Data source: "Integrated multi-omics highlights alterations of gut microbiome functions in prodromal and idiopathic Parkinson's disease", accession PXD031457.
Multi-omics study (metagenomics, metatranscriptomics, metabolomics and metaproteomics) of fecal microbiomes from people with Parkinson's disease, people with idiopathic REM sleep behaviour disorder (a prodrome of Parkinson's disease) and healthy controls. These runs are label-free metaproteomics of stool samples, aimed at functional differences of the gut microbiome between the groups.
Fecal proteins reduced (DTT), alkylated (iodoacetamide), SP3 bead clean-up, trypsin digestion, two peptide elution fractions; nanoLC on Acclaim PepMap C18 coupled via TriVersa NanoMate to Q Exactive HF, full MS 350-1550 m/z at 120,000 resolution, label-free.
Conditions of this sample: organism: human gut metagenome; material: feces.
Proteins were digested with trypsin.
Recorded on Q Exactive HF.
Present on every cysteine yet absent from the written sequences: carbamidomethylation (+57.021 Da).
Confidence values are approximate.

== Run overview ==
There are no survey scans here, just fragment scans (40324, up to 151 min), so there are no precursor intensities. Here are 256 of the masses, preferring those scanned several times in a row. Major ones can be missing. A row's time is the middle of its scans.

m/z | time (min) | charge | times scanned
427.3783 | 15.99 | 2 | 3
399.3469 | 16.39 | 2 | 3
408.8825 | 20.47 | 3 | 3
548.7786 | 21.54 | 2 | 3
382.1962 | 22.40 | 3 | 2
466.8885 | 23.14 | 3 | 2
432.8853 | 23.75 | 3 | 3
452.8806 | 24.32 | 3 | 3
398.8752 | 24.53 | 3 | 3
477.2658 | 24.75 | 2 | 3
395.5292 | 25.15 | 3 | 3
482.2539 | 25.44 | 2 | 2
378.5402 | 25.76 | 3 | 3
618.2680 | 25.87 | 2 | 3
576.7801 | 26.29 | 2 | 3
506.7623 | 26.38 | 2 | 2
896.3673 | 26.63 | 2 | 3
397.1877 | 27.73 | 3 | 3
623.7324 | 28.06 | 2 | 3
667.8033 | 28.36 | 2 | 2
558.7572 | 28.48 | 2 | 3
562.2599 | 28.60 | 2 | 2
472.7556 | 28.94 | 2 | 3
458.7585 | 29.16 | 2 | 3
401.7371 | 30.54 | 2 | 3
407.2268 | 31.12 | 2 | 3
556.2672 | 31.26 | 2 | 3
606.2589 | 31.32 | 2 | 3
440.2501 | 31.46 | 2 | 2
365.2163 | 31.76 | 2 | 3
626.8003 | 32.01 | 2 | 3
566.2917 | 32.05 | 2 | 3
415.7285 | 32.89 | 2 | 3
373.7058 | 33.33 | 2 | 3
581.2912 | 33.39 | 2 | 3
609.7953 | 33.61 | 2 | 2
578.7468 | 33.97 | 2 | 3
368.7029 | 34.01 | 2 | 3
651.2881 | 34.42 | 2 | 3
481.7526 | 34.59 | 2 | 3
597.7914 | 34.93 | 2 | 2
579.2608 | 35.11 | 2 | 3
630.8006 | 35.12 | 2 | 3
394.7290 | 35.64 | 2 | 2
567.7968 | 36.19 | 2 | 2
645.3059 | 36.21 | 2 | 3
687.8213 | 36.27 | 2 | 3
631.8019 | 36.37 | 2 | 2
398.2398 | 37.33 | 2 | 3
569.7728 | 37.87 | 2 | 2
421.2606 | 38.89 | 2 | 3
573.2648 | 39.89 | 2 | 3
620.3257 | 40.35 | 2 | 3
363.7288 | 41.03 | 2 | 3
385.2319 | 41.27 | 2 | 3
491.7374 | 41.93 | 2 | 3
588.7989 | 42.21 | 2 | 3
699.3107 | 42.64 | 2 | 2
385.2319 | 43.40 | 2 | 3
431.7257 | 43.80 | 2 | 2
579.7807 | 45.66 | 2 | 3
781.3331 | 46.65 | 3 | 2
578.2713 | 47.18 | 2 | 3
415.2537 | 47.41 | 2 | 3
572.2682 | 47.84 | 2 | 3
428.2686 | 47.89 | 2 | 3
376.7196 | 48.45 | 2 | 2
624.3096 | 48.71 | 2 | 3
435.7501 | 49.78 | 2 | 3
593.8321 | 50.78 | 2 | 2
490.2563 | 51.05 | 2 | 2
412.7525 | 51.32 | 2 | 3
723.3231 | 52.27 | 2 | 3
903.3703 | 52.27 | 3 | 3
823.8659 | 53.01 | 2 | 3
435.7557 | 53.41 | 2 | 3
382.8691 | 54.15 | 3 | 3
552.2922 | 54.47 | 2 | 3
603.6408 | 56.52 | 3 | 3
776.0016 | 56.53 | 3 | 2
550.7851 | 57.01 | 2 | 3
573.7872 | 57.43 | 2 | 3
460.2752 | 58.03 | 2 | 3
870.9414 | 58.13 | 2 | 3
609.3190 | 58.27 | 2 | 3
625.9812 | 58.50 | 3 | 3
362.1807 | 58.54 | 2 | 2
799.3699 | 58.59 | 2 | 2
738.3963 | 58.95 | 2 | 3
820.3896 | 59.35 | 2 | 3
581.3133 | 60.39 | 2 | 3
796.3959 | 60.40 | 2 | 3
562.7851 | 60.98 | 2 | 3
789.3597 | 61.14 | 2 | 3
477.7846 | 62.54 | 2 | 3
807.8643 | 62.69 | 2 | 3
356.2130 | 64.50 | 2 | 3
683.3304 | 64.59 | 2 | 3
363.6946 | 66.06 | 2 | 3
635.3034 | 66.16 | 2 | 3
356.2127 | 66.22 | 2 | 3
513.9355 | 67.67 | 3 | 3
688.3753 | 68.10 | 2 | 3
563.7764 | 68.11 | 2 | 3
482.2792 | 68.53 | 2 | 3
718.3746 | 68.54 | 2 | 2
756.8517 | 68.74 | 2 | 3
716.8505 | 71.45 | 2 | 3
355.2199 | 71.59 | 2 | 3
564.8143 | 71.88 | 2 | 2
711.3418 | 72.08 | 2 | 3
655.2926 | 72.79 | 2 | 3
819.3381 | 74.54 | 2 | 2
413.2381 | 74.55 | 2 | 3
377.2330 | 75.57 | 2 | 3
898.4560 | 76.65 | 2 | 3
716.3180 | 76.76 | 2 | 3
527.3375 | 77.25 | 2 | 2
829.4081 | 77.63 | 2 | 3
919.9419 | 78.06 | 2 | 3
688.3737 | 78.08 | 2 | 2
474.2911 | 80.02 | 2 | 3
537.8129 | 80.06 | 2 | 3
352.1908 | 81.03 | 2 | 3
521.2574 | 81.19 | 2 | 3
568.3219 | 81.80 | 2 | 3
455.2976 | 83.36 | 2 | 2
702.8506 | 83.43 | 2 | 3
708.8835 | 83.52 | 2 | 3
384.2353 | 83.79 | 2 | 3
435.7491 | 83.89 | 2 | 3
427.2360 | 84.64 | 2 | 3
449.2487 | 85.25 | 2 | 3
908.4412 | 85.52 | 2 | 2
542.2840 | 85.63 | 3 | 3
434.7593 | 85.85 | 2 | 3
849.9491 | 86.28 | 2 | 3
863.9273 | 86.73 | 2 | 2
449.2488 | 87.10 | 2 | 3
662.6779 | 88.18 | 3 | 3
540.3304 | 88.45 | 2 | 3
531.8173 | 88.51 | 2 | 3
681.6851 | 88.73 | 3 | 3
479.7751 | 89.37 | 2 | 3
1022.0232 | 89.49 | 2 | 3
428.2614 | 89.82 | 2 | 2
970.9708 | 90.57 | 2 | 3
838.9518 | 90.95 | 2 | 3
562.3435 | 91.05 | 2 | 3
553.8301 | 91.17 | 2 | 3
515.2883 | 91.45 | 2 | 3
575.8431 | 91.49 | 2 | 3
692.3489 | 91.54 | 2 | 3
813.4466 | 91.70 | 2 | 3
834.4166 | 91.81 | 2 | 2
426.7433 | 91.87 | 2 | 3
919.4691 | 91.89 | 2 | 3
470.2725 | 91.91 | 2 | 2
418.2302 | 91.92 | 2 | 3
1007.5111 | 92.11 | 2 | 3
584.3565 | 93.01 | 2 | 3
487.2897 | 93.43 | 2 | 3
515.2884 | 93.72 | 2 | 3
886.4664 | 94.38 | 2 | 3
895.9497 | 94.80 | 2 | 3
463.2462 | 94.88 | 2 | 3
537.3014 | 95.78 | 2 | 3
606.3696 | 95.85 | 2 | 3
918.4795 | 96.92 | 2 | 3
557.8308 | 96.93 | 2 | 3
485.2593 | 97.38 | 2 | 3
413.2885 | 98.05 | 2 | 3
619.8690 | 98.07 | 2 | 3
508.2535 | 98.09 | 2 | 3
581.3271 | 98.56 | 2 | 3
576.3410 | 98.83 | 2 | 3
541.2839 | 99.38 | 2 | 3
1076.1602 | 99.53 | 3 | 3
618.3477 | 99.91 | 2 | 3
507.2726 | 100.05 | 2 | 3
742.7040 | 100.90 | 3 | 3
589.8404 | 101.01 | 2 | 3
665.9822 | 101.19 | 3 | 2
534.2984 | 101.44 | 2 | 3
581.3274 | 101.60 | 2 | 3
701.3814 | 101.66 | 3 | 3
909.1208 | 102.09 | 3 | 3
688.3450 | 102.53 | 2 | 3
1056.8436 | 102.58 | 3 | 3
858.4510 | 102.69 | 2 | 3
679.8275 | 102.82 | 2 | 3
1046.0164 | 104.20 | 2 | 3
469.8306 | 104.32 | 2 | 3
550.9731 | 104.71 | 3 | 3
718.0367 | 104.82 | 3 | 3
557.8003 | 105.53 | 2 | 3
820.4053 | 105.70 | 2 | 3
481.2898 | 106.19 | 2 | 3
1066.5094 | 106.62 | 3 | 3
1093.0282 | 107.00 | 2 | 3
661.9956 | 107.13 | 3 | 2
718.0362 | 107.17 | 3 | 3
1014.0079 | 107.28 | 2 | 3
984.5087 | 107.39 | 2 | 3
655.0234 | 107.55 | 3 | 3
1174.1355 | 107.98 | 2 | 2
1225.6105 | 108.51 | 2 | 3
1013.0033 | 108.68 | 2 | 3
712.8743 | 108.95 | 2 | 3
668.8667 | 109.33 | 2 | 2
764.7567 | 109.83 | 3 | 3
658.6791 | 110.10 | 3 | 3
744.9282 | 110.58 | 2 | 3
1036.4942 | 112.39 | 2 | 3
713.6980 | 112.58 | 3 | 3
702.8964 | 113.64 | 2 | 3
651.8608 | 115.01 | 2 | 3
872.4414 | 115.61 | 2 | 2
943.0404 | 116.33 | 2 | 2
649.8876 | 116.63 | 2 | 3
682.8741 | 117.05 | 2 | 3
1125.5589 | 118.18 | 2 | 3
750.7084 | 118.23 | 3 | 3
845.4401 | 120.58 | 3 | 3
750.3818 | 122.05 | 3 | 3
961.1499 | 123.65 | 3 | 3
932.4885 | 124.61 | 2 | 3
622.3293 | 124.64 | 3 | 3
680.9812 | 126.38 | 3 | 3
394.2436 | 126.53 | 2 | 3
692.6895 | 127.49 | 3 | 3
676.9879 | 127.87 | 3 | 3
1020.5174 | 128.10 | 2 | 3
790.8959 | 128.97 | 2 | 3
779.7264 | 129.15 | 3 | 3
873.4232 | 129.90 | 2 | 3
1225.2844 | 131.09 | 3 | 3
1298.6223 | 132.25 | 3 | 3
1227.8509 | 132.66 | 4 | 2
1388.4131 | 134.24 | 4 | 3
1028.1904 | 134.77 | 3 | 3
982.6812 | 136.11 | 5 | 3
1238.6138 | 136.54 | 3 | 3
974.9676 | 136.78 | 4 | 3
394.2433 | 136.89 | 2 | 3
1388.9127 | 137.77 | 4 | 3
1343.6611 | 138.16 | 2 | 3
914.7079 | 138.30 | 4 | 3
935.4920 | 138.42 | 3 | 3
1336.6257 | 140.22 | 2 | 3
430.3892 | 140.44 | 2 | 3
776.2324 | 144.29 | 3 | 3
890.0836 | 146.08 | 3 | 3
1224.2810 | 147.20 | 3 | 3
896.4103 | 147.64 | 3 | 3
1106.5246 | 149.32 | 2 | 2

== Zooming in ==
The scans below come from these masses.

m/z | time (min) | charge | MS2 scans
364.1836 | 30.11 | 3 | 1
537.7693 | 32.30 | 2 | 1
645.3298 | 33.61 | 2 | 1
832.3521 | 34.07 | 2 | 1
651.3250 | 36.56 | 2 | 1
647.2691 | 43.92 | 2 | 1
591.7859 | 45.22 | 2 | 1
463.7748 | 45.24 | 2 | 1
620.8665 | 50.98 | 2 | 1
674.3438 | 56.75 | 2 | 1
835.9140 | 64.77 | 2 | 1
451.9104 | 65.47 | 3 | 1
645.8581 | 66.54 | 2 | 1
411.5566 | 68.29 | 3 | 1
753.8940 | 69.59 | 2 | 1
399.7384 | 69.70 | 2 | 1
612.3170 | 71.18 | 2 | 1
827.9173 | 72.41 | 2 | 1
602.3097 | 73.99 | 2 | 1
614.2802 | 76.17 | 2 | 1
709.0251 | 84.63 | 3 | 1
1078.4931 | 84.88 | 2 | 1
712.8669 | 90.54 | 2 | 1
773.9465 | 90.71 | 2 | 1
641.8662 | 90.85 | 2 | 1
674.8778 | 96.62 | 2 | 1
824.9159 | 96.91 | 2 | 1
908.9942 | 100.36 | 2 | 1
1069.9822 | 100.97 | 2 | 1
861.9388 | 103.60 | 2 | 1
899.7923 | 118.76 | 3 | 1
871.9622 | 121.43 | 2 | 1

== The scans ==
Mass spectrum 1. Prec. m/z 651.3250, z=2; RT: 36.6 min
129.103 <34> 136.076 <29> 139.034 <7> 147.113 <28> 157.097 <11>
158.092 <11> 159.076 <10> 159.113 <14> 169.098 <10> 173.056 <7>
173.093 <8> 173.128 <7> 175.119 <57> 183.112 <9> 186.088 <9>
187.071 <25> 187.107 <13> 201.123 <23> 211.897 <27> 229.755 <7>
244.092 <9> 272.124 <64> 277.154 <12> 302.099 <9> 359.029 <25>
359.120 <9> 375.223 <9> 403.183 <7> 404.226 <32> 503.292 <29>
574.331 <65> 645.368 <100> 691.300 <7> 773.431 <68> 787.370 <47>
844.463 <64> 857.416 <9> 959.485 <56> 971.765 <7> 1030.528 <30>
Call: VGDADAQAAVTQR, almost certain
Annotation: 129.103 a2; 157.097 b2; 158.092 y1-NH3; 159.076 DA-CO internal; 173.056 GD internal; 173.128 VT-CO internal; 175.119 y1; 183.112 VT-H2O internal; 187.071 DA internal; 201.123 VT internal; 244.092 GDA internal; 272.124 b3; 302.099 DAD internal; 359.120 GDAD internal; 404.226 y3; 503.292 y4; 574.331 y5; 645.368 y6; 773.431 y7; 844.463 y8; 959.485 y9; 1030.528 y10

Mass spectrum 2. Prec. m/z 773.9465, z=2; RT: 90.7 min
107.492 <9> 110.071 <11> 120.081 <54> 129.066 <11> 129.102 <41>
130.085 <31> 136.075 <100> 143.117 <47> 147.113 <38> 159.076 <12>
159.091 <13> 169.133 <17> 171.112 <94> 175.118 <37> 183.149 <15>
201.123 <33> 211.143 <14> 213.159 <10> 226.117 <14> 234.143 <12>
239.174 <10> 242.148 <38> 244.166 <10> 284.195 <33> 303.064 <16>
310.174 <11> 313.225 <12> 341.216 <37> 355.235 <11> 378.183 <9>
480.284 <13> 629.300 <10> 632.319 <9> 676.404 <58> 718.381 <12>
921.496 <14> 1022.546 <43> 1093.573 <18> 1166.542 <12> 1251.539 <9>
Call: AVLGLATGSTPVGLYK, almost certain
Annotation: 129.102 y1-H2O; 130.085 y1-NH3; 136.075 Imm-Y; 143.117 a2; 147.113 y1; 159.076 TG internal; 171.112 b2; 213.159 VL internal; 242.148 GLA internal; 284.195 b3; 310.174 y2; 313.225 a4; 341.216 b4; 355.235 LGLA internal; 480.284 y4; 676.404 y6; 921.496 y9; 1022.546 y10; 1093.573 y11

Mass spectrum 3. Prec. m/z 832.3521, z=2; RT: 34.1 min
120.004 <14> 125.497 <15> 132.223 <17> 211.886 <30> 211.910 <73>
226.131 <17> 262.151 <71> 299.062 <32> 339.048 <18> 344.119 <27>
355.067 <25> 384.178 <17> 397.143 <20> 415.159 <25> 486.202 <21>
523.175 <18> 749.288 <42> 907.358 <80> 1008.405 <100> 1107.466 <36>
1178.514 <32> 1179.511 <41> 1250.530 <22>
Call: N(deam)NNAAAVTGTPCDDSR, about even; or NN(deam)NAAAVTGTPCDDSR, less likely; or NNN(deam)AAAVTGTPCDDSR, less likely
Annotation, assuming the first: 262.151 y2; 344.119 b3; 397.143 b4-H2O; 415.159 b4; 749.288 y6; 907.358 y8; 1008.405 y9; 1107.466 y10; 1178.514 y11; 1179.511 y11 iso1

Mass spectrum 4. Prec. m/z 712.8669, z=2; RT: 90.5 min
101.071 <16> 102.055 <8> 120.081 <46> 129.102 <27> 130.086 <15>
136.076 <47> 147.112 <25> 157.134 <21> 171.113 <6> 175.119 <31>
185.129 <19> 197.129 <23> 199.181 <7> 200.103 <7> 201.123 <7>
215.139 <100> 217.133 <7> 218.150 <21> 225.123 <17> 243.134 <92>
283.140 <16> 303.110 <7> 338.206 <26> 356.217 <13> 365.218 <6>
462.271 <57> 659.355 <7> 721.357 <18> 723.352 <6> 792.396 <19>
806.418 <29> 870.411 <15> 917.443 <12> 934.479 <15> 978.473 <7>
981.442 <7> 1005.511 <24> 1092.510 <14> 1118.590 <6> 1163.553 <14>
Call: ELLAQFNM(ox)PFAK, almost certain
Annotation: 101.071 Imm-Q; 102.055 a1; 120.081 Imm-F; 129.102 y1-H2O; 130.086 y1-NH3; 147.112 y1; 157.134 LA-CO internal; 185.129 LA internal; 200.103 AQ internal; 201.123 y2-NH3; 215.139 a2; 218.150 y2; 225.123 b2-H2O; 243.134 b2; 338.206 b3-H2O; 356.217 b3; 365.218 y3; 462.271 y4; 659.355 y6-CH4SO; 723.352 y6; 806.418 y7-CH4SO; 870.411 y7; 934.479 y8-CH4SO; 981.442 y8-NH3; 1005.511 y9-CH4SO; 1118.590 y10-CH4SO

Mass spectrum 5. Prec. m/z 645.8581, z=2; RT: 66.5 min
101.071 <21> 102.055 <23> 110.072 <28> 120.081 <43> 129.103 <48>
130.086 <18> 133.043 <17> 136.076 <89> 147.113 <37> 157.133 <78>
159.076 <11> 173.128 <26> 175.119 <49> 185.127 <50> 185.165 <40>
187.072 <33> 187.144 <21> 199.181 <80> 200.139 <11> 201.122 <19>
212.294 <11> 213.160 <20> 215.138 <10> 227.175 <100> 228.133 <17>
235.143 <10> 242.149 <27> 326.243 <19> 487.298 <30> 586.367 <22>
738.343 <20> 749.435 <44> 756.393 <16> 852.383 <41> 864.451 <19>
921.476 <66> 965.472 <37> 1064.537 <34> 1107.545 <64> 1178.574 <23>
Call: ILVLNCGSSSIK, highly likely
Annotation: 129.103 y1-H2O; 130.086 y1-NH3; 133.043 Imm-C(cam); 147.113 y1; 199.181 a2; 227.175 b2; 326.243 b3; 738.343 y7; 852.383 y8; 965.472 y9; 1064.537 y10

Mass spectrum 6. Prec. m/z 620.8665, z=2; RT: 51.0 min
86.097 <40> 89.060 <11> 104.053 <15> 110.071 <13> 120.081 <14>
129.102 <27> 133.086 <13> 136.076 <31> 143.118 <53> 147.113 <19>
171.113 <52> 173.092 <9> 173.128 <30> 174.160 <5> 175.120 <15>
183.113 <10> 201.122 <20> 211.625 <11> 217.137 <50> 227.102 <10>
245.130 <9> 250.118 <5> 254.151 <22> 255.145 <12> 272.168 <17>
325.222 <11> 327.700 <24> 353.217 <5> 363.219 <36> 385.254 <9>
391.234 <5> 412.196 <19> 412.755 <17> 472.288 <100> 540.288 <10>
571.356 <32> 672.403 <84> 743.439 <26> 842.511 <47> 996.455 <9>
Call: none found

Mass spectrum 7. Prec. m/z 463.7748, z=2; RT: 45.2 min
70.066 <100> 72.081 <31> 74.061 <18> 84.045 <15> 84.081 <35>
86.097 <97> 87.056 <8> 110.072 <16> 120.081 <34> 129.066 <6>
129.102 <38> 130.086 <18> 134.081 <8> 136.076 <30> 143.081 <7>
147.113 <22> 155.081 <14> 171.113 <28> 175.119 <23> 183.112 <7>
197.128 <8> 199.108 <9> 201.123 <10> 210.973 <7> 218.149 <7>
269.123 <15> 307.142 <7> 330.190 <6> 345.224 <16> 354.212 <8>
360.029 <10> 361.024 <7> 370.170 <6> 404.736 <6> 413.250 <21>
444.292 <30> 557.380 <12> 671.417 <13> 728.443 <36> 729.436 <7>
Call: TPGNIVAVR, almost certain
Annotation: 70.066 Imm-P; 72.081 Imm-V; 74.061 a1; 86.097 Imm-L/I; 87.056 Imm-N; 155.081 PG internal; 171.113 a2; 175.119 y1; 199.108 b2; 269.123 PGN internal; 345.224 y3; 370.170 b4; 404.736 y8-NH3²⁺; 413.250 y8²⁺; 444.292 y4; 557.380 y5; 671.417 y6; 728.443 y7; 729.436 y7 iso1

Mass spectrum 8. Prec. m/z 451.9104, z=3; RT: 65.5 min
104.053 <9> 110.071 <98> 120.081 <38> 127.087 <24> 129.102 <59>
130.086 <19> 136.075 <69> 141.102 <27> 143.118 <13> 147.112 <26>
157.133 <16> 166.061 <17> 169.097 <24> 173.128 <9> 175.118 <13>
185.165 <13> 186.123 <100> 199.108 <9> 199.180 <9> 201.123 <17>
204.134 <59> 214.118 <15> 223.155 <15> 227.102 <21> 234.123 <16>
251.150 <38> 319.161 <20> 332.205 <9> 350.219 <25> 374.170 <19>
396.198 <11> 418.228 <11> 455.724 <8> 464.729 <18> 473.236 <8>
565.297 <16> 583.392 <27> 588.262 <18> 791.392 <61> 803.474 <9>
Call: NVVLHPEFVDGK, almost certain
Annotation: 110.071 Imm-H; 120.081 Imm-F; 129.102 y1-H2O; 130.086 y1-NH3; 147.112 y1; 186.123 a2; 199.108 PE-CO internal; 204.134 y2; 214.118 b2; 223.155 LH-CO internal; 227.102 PE internal; 251.150 LH internal; 319.161 y3; 350.219 VLH internal; 374.170 PEF internal; 396.198 y7²⁺; 418.228 y4; 455.724 y8-H2O²⁺; 464.729 y8²⁺; 473.236 PEFV internal; 565.297 y5; 588.262 PEFVD internal; 791.392 y7

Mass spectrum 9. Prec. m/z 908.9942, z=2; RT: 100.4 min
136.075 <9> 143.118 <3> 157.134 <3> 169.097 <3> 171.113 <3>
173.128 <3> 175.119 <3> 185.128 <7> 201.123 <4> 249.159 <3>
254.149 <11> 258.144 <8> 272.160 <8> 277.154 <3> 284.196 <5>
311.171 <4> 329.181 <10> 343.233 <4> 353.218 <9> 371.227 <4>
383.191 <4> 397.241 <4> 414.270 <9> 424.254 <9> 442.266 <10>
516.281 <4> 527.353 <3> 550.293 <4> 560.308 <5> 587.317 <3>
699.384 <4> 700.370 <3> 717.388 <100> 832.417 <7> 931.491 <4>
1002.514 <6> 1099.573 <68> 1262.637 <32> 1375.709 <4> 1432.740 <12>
Call: IASLGIYPAVDPLGSTSR, almost certain
Annotation: 136.075 Imm-Y; 143.118 LG-CO internal; 157.134 a2; 169.097 PA internal; 171.113 LG internal; 173.128 SL-CO internal; 175.119 y1; 185.128 b2; 201.123 SL internal; 249.159 IY-CO internal; 254.149 b3-H2O; 258.144 SLG internal; 272.160 b3; 277.154 IY internal; 284.196 LGI internal; 329.181 ASLG internal; 371.227 SLGI internal; 383.191 PAVD internal; 414.270 a5; 424.254 b5-H2O; 442.266 b5; 550.293 y11²⁺; 699.384 y7-H2O; 717.388 y7; 832.417 y8; 931.491 y9; 1002.514 y10; 1099.573 y11; 1262.637 y12; 1375.709 y13; 1432.740 y14

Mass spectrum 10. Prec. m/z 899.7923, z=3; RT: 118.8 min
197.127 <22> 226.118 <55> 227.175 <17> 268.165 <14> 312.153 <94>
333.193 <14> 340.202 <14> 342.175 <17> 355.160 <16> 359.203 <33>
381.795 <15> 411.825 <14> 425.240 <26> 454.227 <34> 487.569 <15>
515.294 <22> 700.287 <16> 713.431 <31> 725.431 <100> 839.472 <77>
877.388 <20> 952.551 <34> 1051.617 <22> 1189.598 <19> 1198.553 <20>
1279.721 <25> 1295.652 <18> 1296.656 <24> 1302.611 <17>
Call: no reliable match

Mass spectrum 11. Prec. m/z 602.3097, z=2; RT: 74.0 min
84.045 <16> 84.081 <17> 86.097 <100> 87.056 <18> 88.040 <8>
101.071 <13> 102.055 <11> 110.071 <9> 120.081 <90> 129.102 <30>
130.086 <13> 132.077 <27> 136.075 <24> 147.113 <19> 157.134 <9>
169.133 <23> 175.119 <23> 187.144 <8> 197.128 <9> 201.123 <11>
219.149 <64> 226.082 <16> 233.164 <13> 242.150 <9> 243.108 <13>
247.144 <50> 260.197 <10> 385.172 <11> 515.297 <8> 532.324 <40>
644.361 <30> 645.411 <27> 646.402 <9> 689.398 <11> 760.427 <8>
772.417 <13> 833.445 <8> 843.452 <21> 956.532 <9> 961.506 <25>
Call: NQSNDLPIFR, almost certain
Annotation: 84.045 Imm-Q-NH3; 86.097 Imm-L/I; 87.056 a1; 88.040 Imm-D; 101.071 Imm-Q; 120.081 Imm-F; 175.119 y1; 226.082 b2-NH3; 243.108 b2; 515.297 y4-NH3; 532.324 y4; 645.411 y5; 760.427 y6; 961.506 y8

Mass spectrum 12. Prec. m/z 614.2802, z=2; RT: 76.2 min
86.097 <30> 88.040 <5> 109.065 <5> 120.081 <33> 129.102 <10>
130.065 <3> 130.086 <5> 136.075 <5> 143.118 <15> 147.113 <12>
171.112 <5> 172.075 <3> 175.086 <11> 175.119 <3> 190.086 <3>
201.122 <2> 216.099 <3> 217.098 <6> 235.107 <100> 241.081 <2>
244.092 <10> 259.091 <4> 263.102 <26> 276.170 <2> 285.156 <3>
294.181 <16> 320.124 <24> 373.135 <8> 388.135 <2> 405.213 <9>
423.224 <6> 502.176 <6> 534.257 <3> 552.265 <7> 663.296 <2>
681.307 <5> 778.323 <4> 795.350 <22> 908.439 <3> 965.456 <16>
Call: DFGIQEDEFK, highly likely
Annotation: 86.097 Imm-L/I; 88.040 a1; 120.081 Imm-F; 129.102 y1-H2O; 130.086 y1-NH3; 143.118 GI-CO internal; 147.113 y1; 171.112 GI internal; 235.107 a2; 263.102 b2; 276.170 y2-H2O; 294.181 y2; 320.124 b3; 373.135 QED internal; 405.213 y3-H2O; 423.224 y3; 502.176 QEDE internal; 778.323 y6-NH3; 795.350 y6; 908.439 y7; 965.456 y8

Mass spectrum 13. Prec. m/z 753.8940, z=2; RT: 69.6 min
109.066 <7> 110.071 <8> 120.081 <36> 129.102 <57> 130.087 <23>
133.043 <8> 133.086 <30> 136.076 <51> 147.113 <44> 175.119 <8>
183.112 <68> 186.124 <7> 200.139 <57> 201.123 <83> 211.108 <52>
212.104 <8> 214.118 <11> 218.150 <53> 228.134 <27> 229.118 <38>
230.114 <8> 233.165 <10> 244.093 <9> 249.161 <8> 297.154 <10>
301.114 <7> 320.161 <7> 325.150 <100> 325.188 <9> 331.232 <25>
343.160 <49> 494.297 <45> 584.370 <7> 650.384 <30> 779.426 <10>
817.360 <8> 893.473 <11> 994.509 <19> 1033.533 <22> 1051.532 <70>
Call: EVNLGTNEGVYIAK, almost certain
Annotation: 129.102 y1-H2O; 130.087 y1-NH3; 136.076 Imm-Y; 147.113 y1; 186.124 VN-CO internal; 200.139 y2-H2O; 201.123 a2; 211.108 b2-H2O; 214.118 VN internal; 218.150 y2; 228.134 NL internal; 229.118 b2; 244.093 NE internal; 301.114 NEG internal; 320.161 GVY internal; 325.150 b3-H2O; 331.232 y3; 343.160 b3; 494.297 y4; 650.384 y6; 779.426 y7; 893.473 y8; 994.509 y9; 1033.533 y10-H2O; 1051.532 y10

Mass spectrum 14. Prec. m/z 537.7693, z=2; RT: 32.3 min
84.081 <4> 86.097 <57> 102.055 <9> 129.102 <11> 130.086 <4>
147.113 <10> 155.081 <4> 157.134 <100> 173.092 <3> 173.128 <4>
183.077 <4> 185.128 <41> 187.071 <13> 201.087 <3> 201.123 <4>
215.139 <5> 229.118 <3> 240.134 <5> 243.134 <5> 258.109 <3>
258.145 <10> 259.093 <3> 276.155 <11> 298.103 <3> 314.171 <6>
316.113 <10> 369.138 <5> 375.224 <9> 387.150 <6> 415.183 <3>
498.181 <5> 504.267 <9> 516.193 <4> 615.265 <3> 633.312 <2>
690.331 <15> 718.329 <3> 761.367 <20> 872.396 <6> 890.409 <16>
Call: ALEAGEEVEK, almost certain
Annotation: 84.081 Imm-K-NH3; 86.097 Imm-L/I; 102.055 Imm-E; 129.102 y1-H2O; 130.086 y1-NH3; 147.113 y1; 157.134 a2; 173.092 EA-CO internal; 183.077 EA-H2O internal; 185.128 b2; 187.071 GE internal; 201.087 EA internal; 201.123 EV-CO internal; 215.139 LE-CO internal; 229.118 EV internal; 243.134 LE internal; 258.109 EAG internal; 258.145 y2-H2O; 259.093 EE internal; 276.155 y2; 298.103 GEE-H2O internal; 314.171 b3; 316.113 GEE internal; 375.224 y3; 387.150 EAGE internal; 415.183 GEEV internal; 504.267 y4; 633.312 y5; 690.331 y6; 761.367 y7; 872.396 y8-H2O; 890.409 y8

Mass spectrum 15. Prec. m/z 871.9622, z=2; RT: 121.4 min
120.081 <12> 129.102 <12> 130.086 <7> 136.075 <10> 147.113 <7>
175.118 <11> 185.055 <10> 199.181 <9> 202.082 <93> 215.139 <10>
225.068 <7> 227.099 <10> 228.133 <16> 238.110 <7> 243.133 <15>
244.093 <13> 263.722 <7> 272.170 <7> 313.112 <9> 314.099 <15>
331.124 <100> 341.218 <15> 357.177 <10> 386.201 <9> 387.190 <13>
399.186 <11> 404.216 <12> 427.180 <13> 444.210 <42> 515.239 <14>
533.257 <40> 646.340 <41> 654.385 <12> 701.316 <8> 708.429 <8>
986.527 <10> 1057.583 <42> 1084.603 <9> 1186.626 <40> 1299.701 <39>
Call: SNELLEALNILEQEK, almost certain
Annotation: 129.102 y1-H2O; 130.086 y1-NH3; 147.113 y1; 185.055 b2-NH3; 202.082 b2; 215.139 EL-CO internal; 228.133 LN internal; 243.133 EL internal; 244.093 NE internal; 313.112 b3-H2O; 314.099 b3-NH3; 331.124 b3; 341.218 LNI internal; 357.177 NEL internal; 386.201 y3-H2O; 387.190 y3-NH3; 404.216 y3; 427.180 b4-NH3; 444.210 b4; 515.239 y4-H2O; 533.257 y4; 646.340 y5; 1057.583 y9; 1186.626 y10; 1299.701 y11

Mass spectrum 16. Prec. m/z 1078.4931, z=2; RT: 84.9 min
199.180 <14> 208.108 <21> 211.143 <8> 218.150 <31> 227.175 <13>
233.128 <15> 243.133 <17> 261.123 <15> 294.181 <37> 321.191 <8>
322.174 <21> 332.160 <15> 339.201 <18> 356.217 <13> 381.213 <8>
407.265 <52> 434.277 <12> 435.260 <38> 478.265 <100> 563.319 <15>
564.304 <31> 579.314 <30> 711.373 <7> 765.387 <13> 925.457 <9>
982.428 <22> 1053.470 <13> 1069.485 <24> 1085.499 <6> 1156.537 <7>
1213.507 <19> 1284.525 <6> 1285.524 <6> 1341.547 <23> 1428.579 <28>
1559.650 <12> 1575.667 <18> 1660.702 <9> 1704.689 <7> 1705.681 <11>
Call: QPLLEFSGACAGCGETPYAK, almost certain
Annotation: 199.180 LL-CO internal; 208.108 b2-H2O; 211.143 PL internal; 218.150 y2; 227.175 LL internal; 233.128 PY-CO internal; 243.133 LE internal; 261.123 PY internal; 321.191 b3-H2O; 322.174 b3-NH3; 332.160 PYA internal; 339.201 b3; 356.217 LLE internal; 381.213 y3; 434.277 b4-H2O; 435.260 b4-NH3; 478.265 y4; 563.319 b5-H2O; 564.304 b5-NH3; 579.314 y5; 711.373 b6-NH3; 765.387 y7; 925.457 b9-H2O; 982.428 y9; 1053.470 y10; 1069.485 p-H2O²⁺; 1085.499 b10-H2O; 1156.537 b11-H2O; 1213.507 y11; 1284.525 y12; 1285.524 y12 iso1; 1341.547 y13; 1428.579 y14; 1559.650 b15-H2O; 1575.667 y15; 1660.702 b16-H2O; 1704.689 y16; 1705.681 y16 iso1

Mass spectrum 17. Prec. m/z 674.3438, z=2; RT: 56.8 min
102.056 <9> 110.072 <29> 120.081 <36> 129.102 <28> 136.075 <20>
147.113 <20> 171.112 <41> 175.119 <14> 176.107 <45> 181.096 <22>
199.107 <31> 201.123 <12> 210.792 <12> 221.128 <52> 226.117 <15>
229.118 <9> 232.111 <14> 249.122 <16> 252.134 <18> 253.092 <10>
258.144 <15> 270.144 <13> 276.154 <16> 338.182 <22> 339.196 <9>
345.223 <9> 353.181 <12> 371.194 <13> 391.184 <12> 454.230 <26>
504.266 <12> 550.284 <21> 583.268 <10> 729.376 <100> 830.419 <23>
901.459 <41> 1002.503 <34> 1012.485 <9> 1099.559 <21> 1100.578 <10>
Call: FTPTATPQLDEK, almost certain
Annotation: 102.056 Imm-E; 120.081 Imm-F; 129.102 y1-H2O; 147.113 y1; 171.112 TP-CO internal; 181.096 TP-H2O internal; 199.107 TP internal; 201.123 LD-CO internal; 221.128 a2; 226.117 PQ internal; 229.118 LD internal; 249.122 b2; 252.134 PTA-H2O internal; 258.144 y2-H2O; 270.144 PTA internal; 276.154 y2; 339.196 PQL internal; 371.194 TPTA internal; 391.184 y3; 454.230 PQLD internal; 504.266 y4; 550.284 y10²⁺; 583.268 PQLDE internal; 729.376 y6; 830.419 y7; 901.459 y8; 1002.503 y9; 1099.559 y10; 1100.578 y10 iso1

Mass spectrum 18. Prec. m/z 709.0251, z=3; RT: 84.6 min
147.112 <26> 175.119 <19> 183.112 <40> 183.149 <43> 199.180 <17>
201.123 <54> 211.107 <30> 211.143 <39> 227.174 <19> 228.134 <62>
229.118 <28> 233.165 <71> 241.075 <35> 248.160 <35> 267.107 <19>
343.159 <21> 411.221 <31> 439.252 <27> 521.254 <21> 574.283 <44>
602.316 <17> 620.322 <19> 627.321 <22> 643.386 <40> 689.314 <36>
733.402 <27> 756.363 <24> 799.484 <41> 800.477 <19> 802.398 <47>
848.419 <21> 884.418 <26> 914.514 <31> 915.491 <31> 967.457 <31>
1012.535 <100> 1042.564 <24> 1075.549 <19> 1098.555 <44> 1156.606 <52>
Call: LNVYHEQTQPLIDYYTK, almost certain
Annotation: 147.112 y1; 183.149 PL-CO internal; 199.180 LI-CO internal; 201.123 ID-CO internal; 211.107 b2-NH3; 211.143 PL internal; 227.174 LI internal; 228.134 b2; 229.118 ID internal; 248.160 y2; 267.107 HE internal; 411.221 y3; 439.252 PLID internal; 574.283 y4; 602.316 PLIDY internal; 627.321 b5; 689.314 y5; 756.363 b6; 802.398 y6; 884.418 b7; 915.491 y7; 967.457 b8-H2O; 1012.535 y8

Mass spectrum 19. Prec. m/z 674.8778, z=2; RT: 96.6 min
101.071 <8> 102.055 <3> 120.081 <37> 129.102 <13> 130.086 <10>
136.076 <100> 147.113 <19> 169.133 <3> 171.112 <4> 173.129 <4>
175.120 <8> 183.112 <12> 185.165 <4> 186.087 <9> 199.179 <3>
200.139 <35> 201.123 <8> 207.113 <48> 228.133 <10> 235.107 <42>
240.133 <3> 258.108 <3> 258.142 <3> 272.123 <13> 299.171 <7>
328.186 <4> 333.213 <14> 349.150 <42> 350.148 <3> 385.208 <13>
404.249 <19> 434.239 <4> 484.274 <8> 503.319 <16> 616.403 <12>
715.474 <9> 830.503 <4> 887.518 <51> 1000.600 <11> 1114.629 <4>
Call: YANIGDVIVASVK, almost certain
Annotation: 129.102 y1-H2O; 130.086 y1-NH3; 136.076 Imm-Y; 147.113 y1; 171.112 IG internal; 186.087 AN internal; 200.139 NI-CO internal; 207.113 a2; 228.133 NI internal; 235.107 b2; 240.133 VAS-H2O internal; 258.142 VAS internal; 272.123 GDV internal; 299.171 ANI internal; 328.186 DVI internal; 333.213 y3; 349.150 b3; 350.148 b3 iso1; 385.208 IGDV internal; 404.249 y4; 503.319 y5; 616.403 y6; 715.474 y7; 830.503 y8; 887.518 y9; 1000.600 y10

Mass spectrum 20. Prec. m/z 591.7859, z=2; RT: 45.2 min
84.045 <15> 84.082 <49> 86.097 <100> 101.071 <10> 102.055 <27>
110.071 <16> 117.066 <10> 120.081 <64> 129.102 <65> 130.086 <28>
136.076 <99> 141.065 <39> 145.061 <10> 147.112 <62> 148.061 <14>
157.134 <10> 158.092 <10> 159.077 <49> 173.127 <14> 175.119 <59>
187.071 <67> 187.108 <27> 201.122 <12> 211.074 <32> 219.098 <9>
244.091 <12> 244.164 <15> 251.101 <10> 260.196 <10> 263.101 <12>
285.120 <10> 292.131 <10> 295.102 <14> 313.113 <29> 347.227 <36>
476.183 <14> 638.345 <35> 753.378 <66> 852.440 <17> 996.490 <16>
Call: ADGSVDYQSLK, almost certain
Annotation: 84.045 Imm-Q-NH3; 84.082 Imm-K-NH3; 86.097 Imm-L/I; 101.071 Imm-Q; 117.066 GS-CO internal; 129.102 y1-H2O; 130.086 y1-NH3; 136.076 Imm-Y; 145.061 GS internal; 147.112 y1; 159.077 a2; 173.127 SL-CO internal; 187.071 b2; 187.108 SV internal; 201.122 SL internal; 244.091 b3; 260.196 y2; 292.131 YQ internal; 313.113 b4-H2O; 347.227 y3; 638.345 y5; 753.378 y6; 852.440 y7; 996.490 y9

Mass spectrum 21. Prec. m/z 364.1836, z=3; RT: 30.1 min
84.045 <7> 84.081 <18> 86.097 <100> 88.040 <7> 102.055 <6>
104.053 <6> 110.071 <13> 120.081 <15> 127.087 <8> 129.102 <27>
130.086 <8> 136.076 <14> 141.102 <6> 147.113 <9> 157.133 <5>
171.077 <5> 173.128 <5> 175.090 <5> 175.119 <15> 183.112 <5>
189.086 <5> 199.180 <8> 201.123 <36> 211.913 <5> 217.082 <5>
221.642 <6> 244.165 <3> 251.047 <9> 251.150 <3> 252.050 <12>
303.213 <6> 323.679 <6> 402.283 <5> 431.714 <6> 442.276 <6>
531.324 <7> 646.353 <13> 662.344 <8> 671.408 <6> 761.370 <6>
Call: DLTDDEVKR, almost certain
Annotation: 84.045 Imm-E-H2O; 84.081 Imm-K-NH3; 86.097 Imm-L/I; 88.040 a1; 102.055 Imm-E; 175.119 y1; 189.086 TD-CO internal; 201.123 a2; 217.082 TD internal; 303.213 y2; 323.679 y5²⁺; 402.283 y3; 431.714 y7²⁺; 531.324 y4; 646.353 y5; 761.370 y6

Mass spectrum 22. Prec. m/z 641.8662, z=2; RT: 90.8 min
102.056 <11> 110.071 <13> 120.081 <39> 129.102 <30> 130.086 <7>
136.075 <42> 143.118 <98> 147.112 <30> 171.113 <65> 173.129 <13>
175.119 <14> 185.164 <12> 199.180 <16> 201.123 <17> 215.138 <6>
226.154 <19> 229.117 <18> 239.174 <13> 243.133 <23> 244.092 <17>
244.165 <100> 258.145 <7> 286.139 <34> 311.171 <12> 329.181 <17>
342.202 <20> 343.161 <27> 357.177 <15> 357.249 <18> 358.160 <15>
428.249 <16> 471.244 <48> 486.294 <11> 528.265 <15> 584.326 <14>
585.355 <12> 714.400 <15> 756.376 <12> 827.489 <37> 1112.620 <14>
Call: VADGILEVEIPK, almost certain
Annotation: 102.056 Imm-E; 129.102 y1-H2O; 130.086 y1-NH3; 143.118 a2; 147.112 y1; 171.113 b2; 201.123 EV-CO internal; 215.138 LE-CO internal; 226.154 y2-H2O; 229.117 EV internal; 243.133 LE internal; 244.092 ADG internal; 244.165 y2; 258.145 a3; 286.139 b3; 342.202 LEV internal; 343.161 b4; 357.177 ADGI internal; 357.249 y3; 358.160 EVE internal; 471.244 LEVE internal; 486.294 y4; 585.355 y5; 714.400 y6; 827.489 y7; 1112.620 y10

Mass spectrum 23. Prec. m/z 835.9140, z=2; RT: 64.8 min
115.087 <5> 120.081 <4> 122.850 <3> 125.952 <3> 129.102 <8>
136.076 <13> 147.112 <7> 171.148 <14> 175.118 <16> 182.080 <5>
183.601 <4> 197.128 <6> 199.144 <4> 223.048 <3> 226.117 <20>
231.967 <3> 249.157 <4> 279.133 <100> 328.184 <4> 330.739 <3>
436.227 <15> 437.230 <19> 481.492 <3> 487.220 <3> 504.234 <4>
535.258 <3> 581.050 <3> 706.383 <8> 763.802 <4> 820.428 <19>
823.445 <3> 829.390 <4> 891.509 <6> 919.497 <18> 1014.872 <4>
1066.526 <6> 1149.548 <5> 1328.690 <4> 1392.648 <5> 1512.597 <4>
Call: VVEIQHNVM(ox)TPQPY, almost certain
Annotation: 136.076 Imm-Y; 171.148 a2; 182.080 y1; 199.144 b2; 226.117 PQ internal; 279.133 y2; 328.184 b3; 487.220 y4-NH3; 504.234 y4; 706.383 b6; 820.428 b7; 891.509 a8; 919.497 b8; 1066.526 b9; 1149.548 b10-H2O; 1328.690 b12-CH4SO

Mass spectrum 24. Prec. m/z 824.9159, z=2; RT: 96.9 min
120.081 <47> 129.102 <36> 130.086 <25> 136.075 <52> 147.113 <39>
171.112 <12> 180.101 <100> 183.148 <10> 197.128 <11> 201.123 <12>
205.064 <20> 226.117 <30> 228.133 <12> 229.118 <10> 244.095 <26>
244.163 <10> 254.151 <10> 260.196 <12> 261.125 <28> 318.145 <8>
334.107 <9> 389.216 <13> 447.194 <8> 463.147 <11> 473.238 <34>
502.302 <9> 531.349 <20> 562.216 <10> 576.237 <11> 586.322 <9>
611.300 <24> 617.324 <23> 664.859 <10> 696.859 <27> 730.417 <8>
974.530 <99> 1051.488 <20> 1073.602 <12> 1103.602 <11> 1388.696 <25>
Call: IM(ox)GEEVPFLDLNQK, almost certain
Annotation: 120.081 Imm-F; 129.102 y1-H2O; 130.086 y1-NH3; 147.113 y1; 197.128 b2-CH4SO; 254.151 b3-CH4SO; 261.125 b2; 318.145 b3; 334.107 M(ox)GE internal; 389.216 y3; 447.194 b4; 463.147 M(ox)GEE internal; 473.238 EVPF internal; 502.302 y4; 576.237 b5; 586.322 PFLDL internal; 611.300 b6-CH4SO; 617.324 y5; 730.417 y6; 974.530 y8; 1073.602 y9; 1388.696 y12

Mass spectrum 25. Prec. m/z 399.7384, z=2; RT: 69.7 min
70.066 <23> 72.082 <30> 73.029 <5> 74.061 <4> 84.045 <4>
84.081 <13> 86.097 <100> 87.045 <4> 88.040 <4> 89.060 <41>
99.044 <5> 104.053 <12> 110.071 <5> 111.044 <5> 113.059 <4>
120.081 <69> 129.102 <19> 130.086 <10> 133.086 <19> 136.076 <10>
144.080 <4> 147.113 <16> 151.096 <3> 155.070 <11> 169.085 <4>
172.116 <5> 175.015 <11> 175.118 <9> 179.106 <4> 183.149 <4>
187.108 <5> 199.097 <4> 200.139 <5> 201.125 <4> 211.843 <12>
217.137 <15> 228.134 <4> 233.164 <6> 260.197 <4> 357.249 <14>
Call: unidentified

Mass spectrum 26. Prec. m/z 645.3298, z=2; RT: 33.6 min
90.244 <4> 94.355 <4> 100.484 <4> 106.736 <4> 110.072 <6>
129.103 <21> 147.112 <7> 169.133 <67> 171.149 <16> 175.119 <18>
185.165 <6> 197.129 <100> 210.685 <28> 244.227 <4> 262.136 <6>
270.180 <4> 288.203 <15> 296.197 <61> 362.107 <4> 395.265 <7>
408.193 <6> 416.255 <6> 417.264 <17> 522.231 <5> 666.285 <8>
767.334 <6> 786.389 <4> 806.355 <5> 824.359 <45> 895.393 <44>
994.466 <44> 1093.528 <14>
Call: VPVVAGTGSNCTK, almost certain
Annotation: 129.103 y1-H2O; 147.112 y1; 169.133 a2; 197.129 b2; 270.180 VVA internal; 296.197 b3; 362.107 SNC internal; 395.265 b4; 408.193 y3; 522.231 y4; 666.285 y6; 767.334 y7; 806.355 y8-H2O; 824.359 y8; 895.393 y9; 994.466 y10; 1093.528 y11

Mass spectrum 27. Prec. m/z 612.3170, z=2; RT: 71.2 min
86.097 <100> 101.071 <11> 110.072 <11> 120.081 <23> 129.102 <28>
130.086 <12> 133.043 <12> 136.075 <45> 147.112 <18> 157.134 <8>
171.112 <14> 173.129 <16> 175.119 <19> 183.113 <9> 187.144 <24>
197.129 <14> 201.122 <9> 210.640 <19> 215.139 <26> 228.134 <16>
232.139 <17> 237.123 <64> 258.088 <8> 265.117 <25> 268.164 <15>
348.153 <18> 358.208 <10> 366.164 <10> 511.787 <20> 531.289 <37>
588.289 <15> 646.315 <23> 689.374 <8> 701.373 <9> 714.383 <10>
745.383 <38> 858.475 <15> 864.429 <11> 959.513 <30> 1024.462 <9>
Call: TYTIVDGIEGR, almost certain
Annotation: 86.097 Imm-L/I; 136.075 Imm-Y; 171.112 GI internal; 175.119 y1; 187.144 TI-CO internal; 197.129 TI-H2O internal; 215.139 TI internal; 232.139 y2; 237.123 a2; 265.117 b2; 348.153 b3-H2O; 366.164 b3; 531.289 y5; 646.315 y6; 745.383 y7; 858.475 y8; 959.513 y9

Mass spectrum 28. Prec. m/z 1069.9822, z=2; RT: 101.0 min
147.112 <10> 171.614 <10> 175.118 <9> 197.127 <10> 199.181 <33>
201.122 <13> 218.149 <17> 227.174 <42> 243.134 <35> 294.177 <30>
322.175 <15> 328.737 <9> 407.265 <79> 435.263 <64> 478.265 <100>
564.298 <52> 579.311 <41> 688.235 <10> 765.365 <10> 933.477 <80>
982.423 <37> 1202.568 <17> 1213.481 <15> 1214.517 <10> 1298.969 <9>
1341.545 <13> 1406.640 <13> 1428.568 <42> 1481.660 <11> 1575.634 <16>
Relative to scan 16, the neutral mass is about 17.02 Da lighter. Recurring here: that scan's y2, y4, y5, y9, y11, y13, y14 and y15. Shifted by that mass: scan 16's b3 to 322.175.
Call: (pyro)-QPLLEFSGACAGCGETPYAK, almost certain
Annotation: 147.112 y1; 199.181 LL-CO internal; 201.122 y2-NH3; 218.149 y2; 227.174 LL internal; 243.134 LE internal; 294.177 a3; 322.175 b3; 407.265 a4; 435.263 b4; 478.265 y4; 564.298 b5; 579.311 y5; 765.365 y7; 982.423 y9; 1213.481 y11; 1214.517 b12; 1341.545 y13; 1428.568 y14; 1575.634 y15

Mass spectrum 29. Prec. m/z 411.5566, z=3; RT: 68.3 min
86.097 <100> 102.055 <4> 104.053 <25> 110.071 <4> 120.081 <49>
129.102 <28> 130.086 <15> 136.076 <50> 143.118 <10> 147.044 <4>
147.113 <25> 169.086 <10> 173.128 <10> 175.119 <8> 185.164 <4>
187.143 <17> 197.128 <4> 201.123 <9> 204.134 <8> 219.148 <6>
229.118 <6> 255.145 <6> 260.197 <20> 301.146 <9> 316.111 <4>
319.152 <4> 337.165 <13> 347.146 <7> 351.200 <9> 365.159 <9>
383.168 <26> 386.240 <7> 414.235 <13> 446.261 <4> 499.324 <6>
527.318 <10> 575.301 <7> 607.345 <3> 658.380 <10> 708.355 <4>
Call: KGDLLMEADLK, almost certain
Annotation: 86.097 Imm-L/I; 102.055 Imm-E; 104.053 Imm-M; 129.102 y1-H2O; 130.086 y1-NH3; 147.113 y1; 201.123 DL-CO internal; 229.118 DL internal; 260.197 y2; 316.111 EAD internal; 386.240 a4; 414.235 b4; 446.261 y4; 499.324 a5; 527.318 b5; 575.301 y5

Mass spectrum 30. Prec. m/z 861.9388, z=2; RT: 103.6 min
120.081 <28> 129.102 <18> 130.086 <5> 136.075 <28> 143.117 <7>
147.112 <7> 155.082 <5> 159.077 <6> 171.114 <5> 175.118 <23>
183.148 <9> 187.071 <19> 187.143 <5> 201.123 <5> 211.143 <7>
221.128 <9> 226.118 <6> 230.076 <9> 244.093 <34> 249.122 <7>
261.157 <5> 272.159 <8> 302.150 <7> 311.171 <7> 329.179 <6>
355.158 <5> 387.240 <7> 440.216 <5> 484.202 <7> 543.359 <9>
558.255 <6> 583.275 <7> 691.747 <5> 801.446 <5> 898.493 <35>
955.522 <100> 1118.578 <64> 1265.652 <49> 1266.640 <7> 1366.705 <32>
Call: GEGLTFYGPEEALIAR, almost certain
Annotation: 120.081 Imm-F; 136.075 Imm-Y; 143.117 GL-CO internal; 155.082 GP internal; 159.077 a2; 171.114 GL internal; 175.118 y1; 187.071 b2; 221.128 TF-CO internal; 244.093 b3; 249.122 TF internal; 272.159 GLT internal; 440.216 b5-H2O; 543.359 y5; 801.446 y7; 898.493 y8; 955.522 y9; 1118.578 y10; 1265.652 y11; 1266.640 y11 iso1; 1366.705 y12

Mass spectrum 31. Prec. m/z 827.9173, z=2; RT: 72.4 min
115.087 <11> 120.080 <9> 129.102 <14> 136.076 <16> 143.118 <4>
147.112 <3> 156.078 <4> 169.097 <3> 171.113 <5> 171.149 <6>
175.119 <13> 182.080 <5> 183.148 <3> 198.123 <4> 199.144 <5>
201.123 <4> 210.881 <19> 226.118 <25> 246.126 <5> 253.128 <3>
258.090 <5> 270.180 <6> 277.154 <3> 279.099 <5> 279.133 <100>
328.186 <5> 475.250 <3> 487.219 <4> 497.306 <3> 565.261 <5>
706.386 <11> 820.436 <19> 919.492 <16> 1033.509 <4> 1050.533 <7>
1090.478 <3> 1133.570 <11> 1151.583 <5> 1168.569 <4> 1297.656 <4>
Relative to scan 23, this peptide measures about 15.99 Da lighter. Shared peaks include that scan's b2, b3, b6, b7, b8, y1 and y2. Moved by the same mass: that scan's b9 to 1050.533.
Call: VVEIQHNVMTPQPY, almost certain
Annotation: 136.076 Imm-Y; 171.149 a2; 182.080 y1; 198.123 PQ-CO internal; 199.144 b2; 226.118 PQ internal; 279.133 y2; 328.186 b3; 487.219 y4-NH3; 706.386 b6; 820.436 b7; 919.492 b8; 1033.509 b9-NH3; 1050.533 b9; 1133.570 b10-H2O; 1151.583 b10

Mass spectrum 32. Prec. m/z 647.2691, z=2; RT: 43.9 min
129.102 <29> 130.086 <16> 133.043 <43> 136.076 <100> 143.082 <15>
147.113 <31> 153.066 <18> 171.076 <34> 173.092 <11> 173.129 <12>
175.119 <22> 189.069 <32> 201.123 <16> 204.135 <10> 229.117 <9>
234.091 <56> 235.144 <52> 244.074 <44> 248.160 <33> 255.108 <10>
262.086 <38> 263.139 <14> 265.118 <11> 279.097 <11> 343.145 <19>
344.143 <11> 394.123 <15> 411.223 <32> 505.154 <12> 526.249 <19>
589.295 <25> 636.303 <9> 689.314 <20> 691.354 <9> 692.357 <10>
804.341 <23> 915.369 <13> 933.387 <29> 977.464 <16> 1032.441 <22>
Call: CTVEDYDYTK, almost certain
Annotation: 129.102 y1-H2O; 130.086 y1-NH3; 133.043 a1; 136.076 Imm-Y; 147.113 y1; 173.129 TV-CO internal; 201.123 TV internal; 229.117 VE internal; 234.091 a2; 244.074 b2-H2O; 248.160 y2; 262.086 b2; 265.118 YT internal; 279.097 DY internal; 343.145 b3-H2O; 344.143 VED internal; 394.123 DYD internal; 411.223 y3; 526.249 y4; 689.314 y5; 804.341 y6; 915.369 y7-H2O; 933.387 y7

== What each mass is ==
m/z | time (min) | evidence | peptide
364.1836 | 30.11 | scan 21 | DLTDDEVKR
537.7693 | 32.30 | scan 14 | ALEAGEEVEK
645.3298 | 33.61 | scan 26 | VPVVAGTGSNCTK
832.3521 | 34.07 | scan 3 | N(deam)NNAAAVTGTPCDDSR (site uncertain)
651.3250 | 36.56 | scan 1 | VGDADAQAAVTQR
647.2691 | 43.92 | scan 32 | CTVEDYDYTK
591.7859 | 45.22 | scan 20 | ADGSVDYQSLK
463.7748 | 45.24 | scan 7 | TPGNIVAVR
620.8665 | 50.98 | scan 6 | unlabelled
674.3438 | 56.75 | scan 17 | FTPTATPQLDEK
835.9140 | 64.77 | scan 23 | VVEIQHNVM(ox)TPQPY
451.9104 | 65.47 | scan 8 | NVVLHPEFVDGK
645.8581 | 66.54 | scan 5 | ILVLNCGSSSIK
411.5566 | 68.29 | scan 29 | KGDLLMEADLK
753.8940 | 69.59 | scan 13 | EVNLGTNEGVYIAK
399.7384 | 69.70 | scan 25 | unlabelled
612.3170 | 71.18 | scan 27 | TYTIVDGIEGR
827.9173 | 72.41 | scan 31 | VVEIQHNVMTPQPY
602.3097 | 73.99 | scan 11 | NQSNDLPIFR
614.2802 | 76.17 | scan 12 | DFGIQEDEFK
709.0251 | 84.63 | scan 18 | LNVYHEQTQPLIDYYTK
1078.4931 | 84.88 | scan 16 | QPLLEFSGACAGCGETPYAK
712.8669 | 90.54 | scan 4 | ELLAQFNM(ox)PFAK
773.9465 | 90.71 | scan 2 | AVLGLATGSTPVGLYK
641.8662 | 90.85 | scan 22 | VADGILEVEIPK
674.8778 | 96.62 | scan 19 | YANIGDVIVASVK
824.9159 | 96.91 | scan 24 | IM(ox)GEEVPFLDLNQK
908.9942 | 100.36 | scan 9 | IASLGIYPAVDPLGSTSR
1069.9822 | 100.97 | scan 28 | (pyro)-QPLLEFSGACAGCGETPYAK
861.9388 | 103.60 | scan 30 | GEGLTFYGPEEALIAR
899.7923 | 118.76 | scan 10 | unlabelled
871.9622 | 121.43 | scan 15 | SNELLEALNILEQEK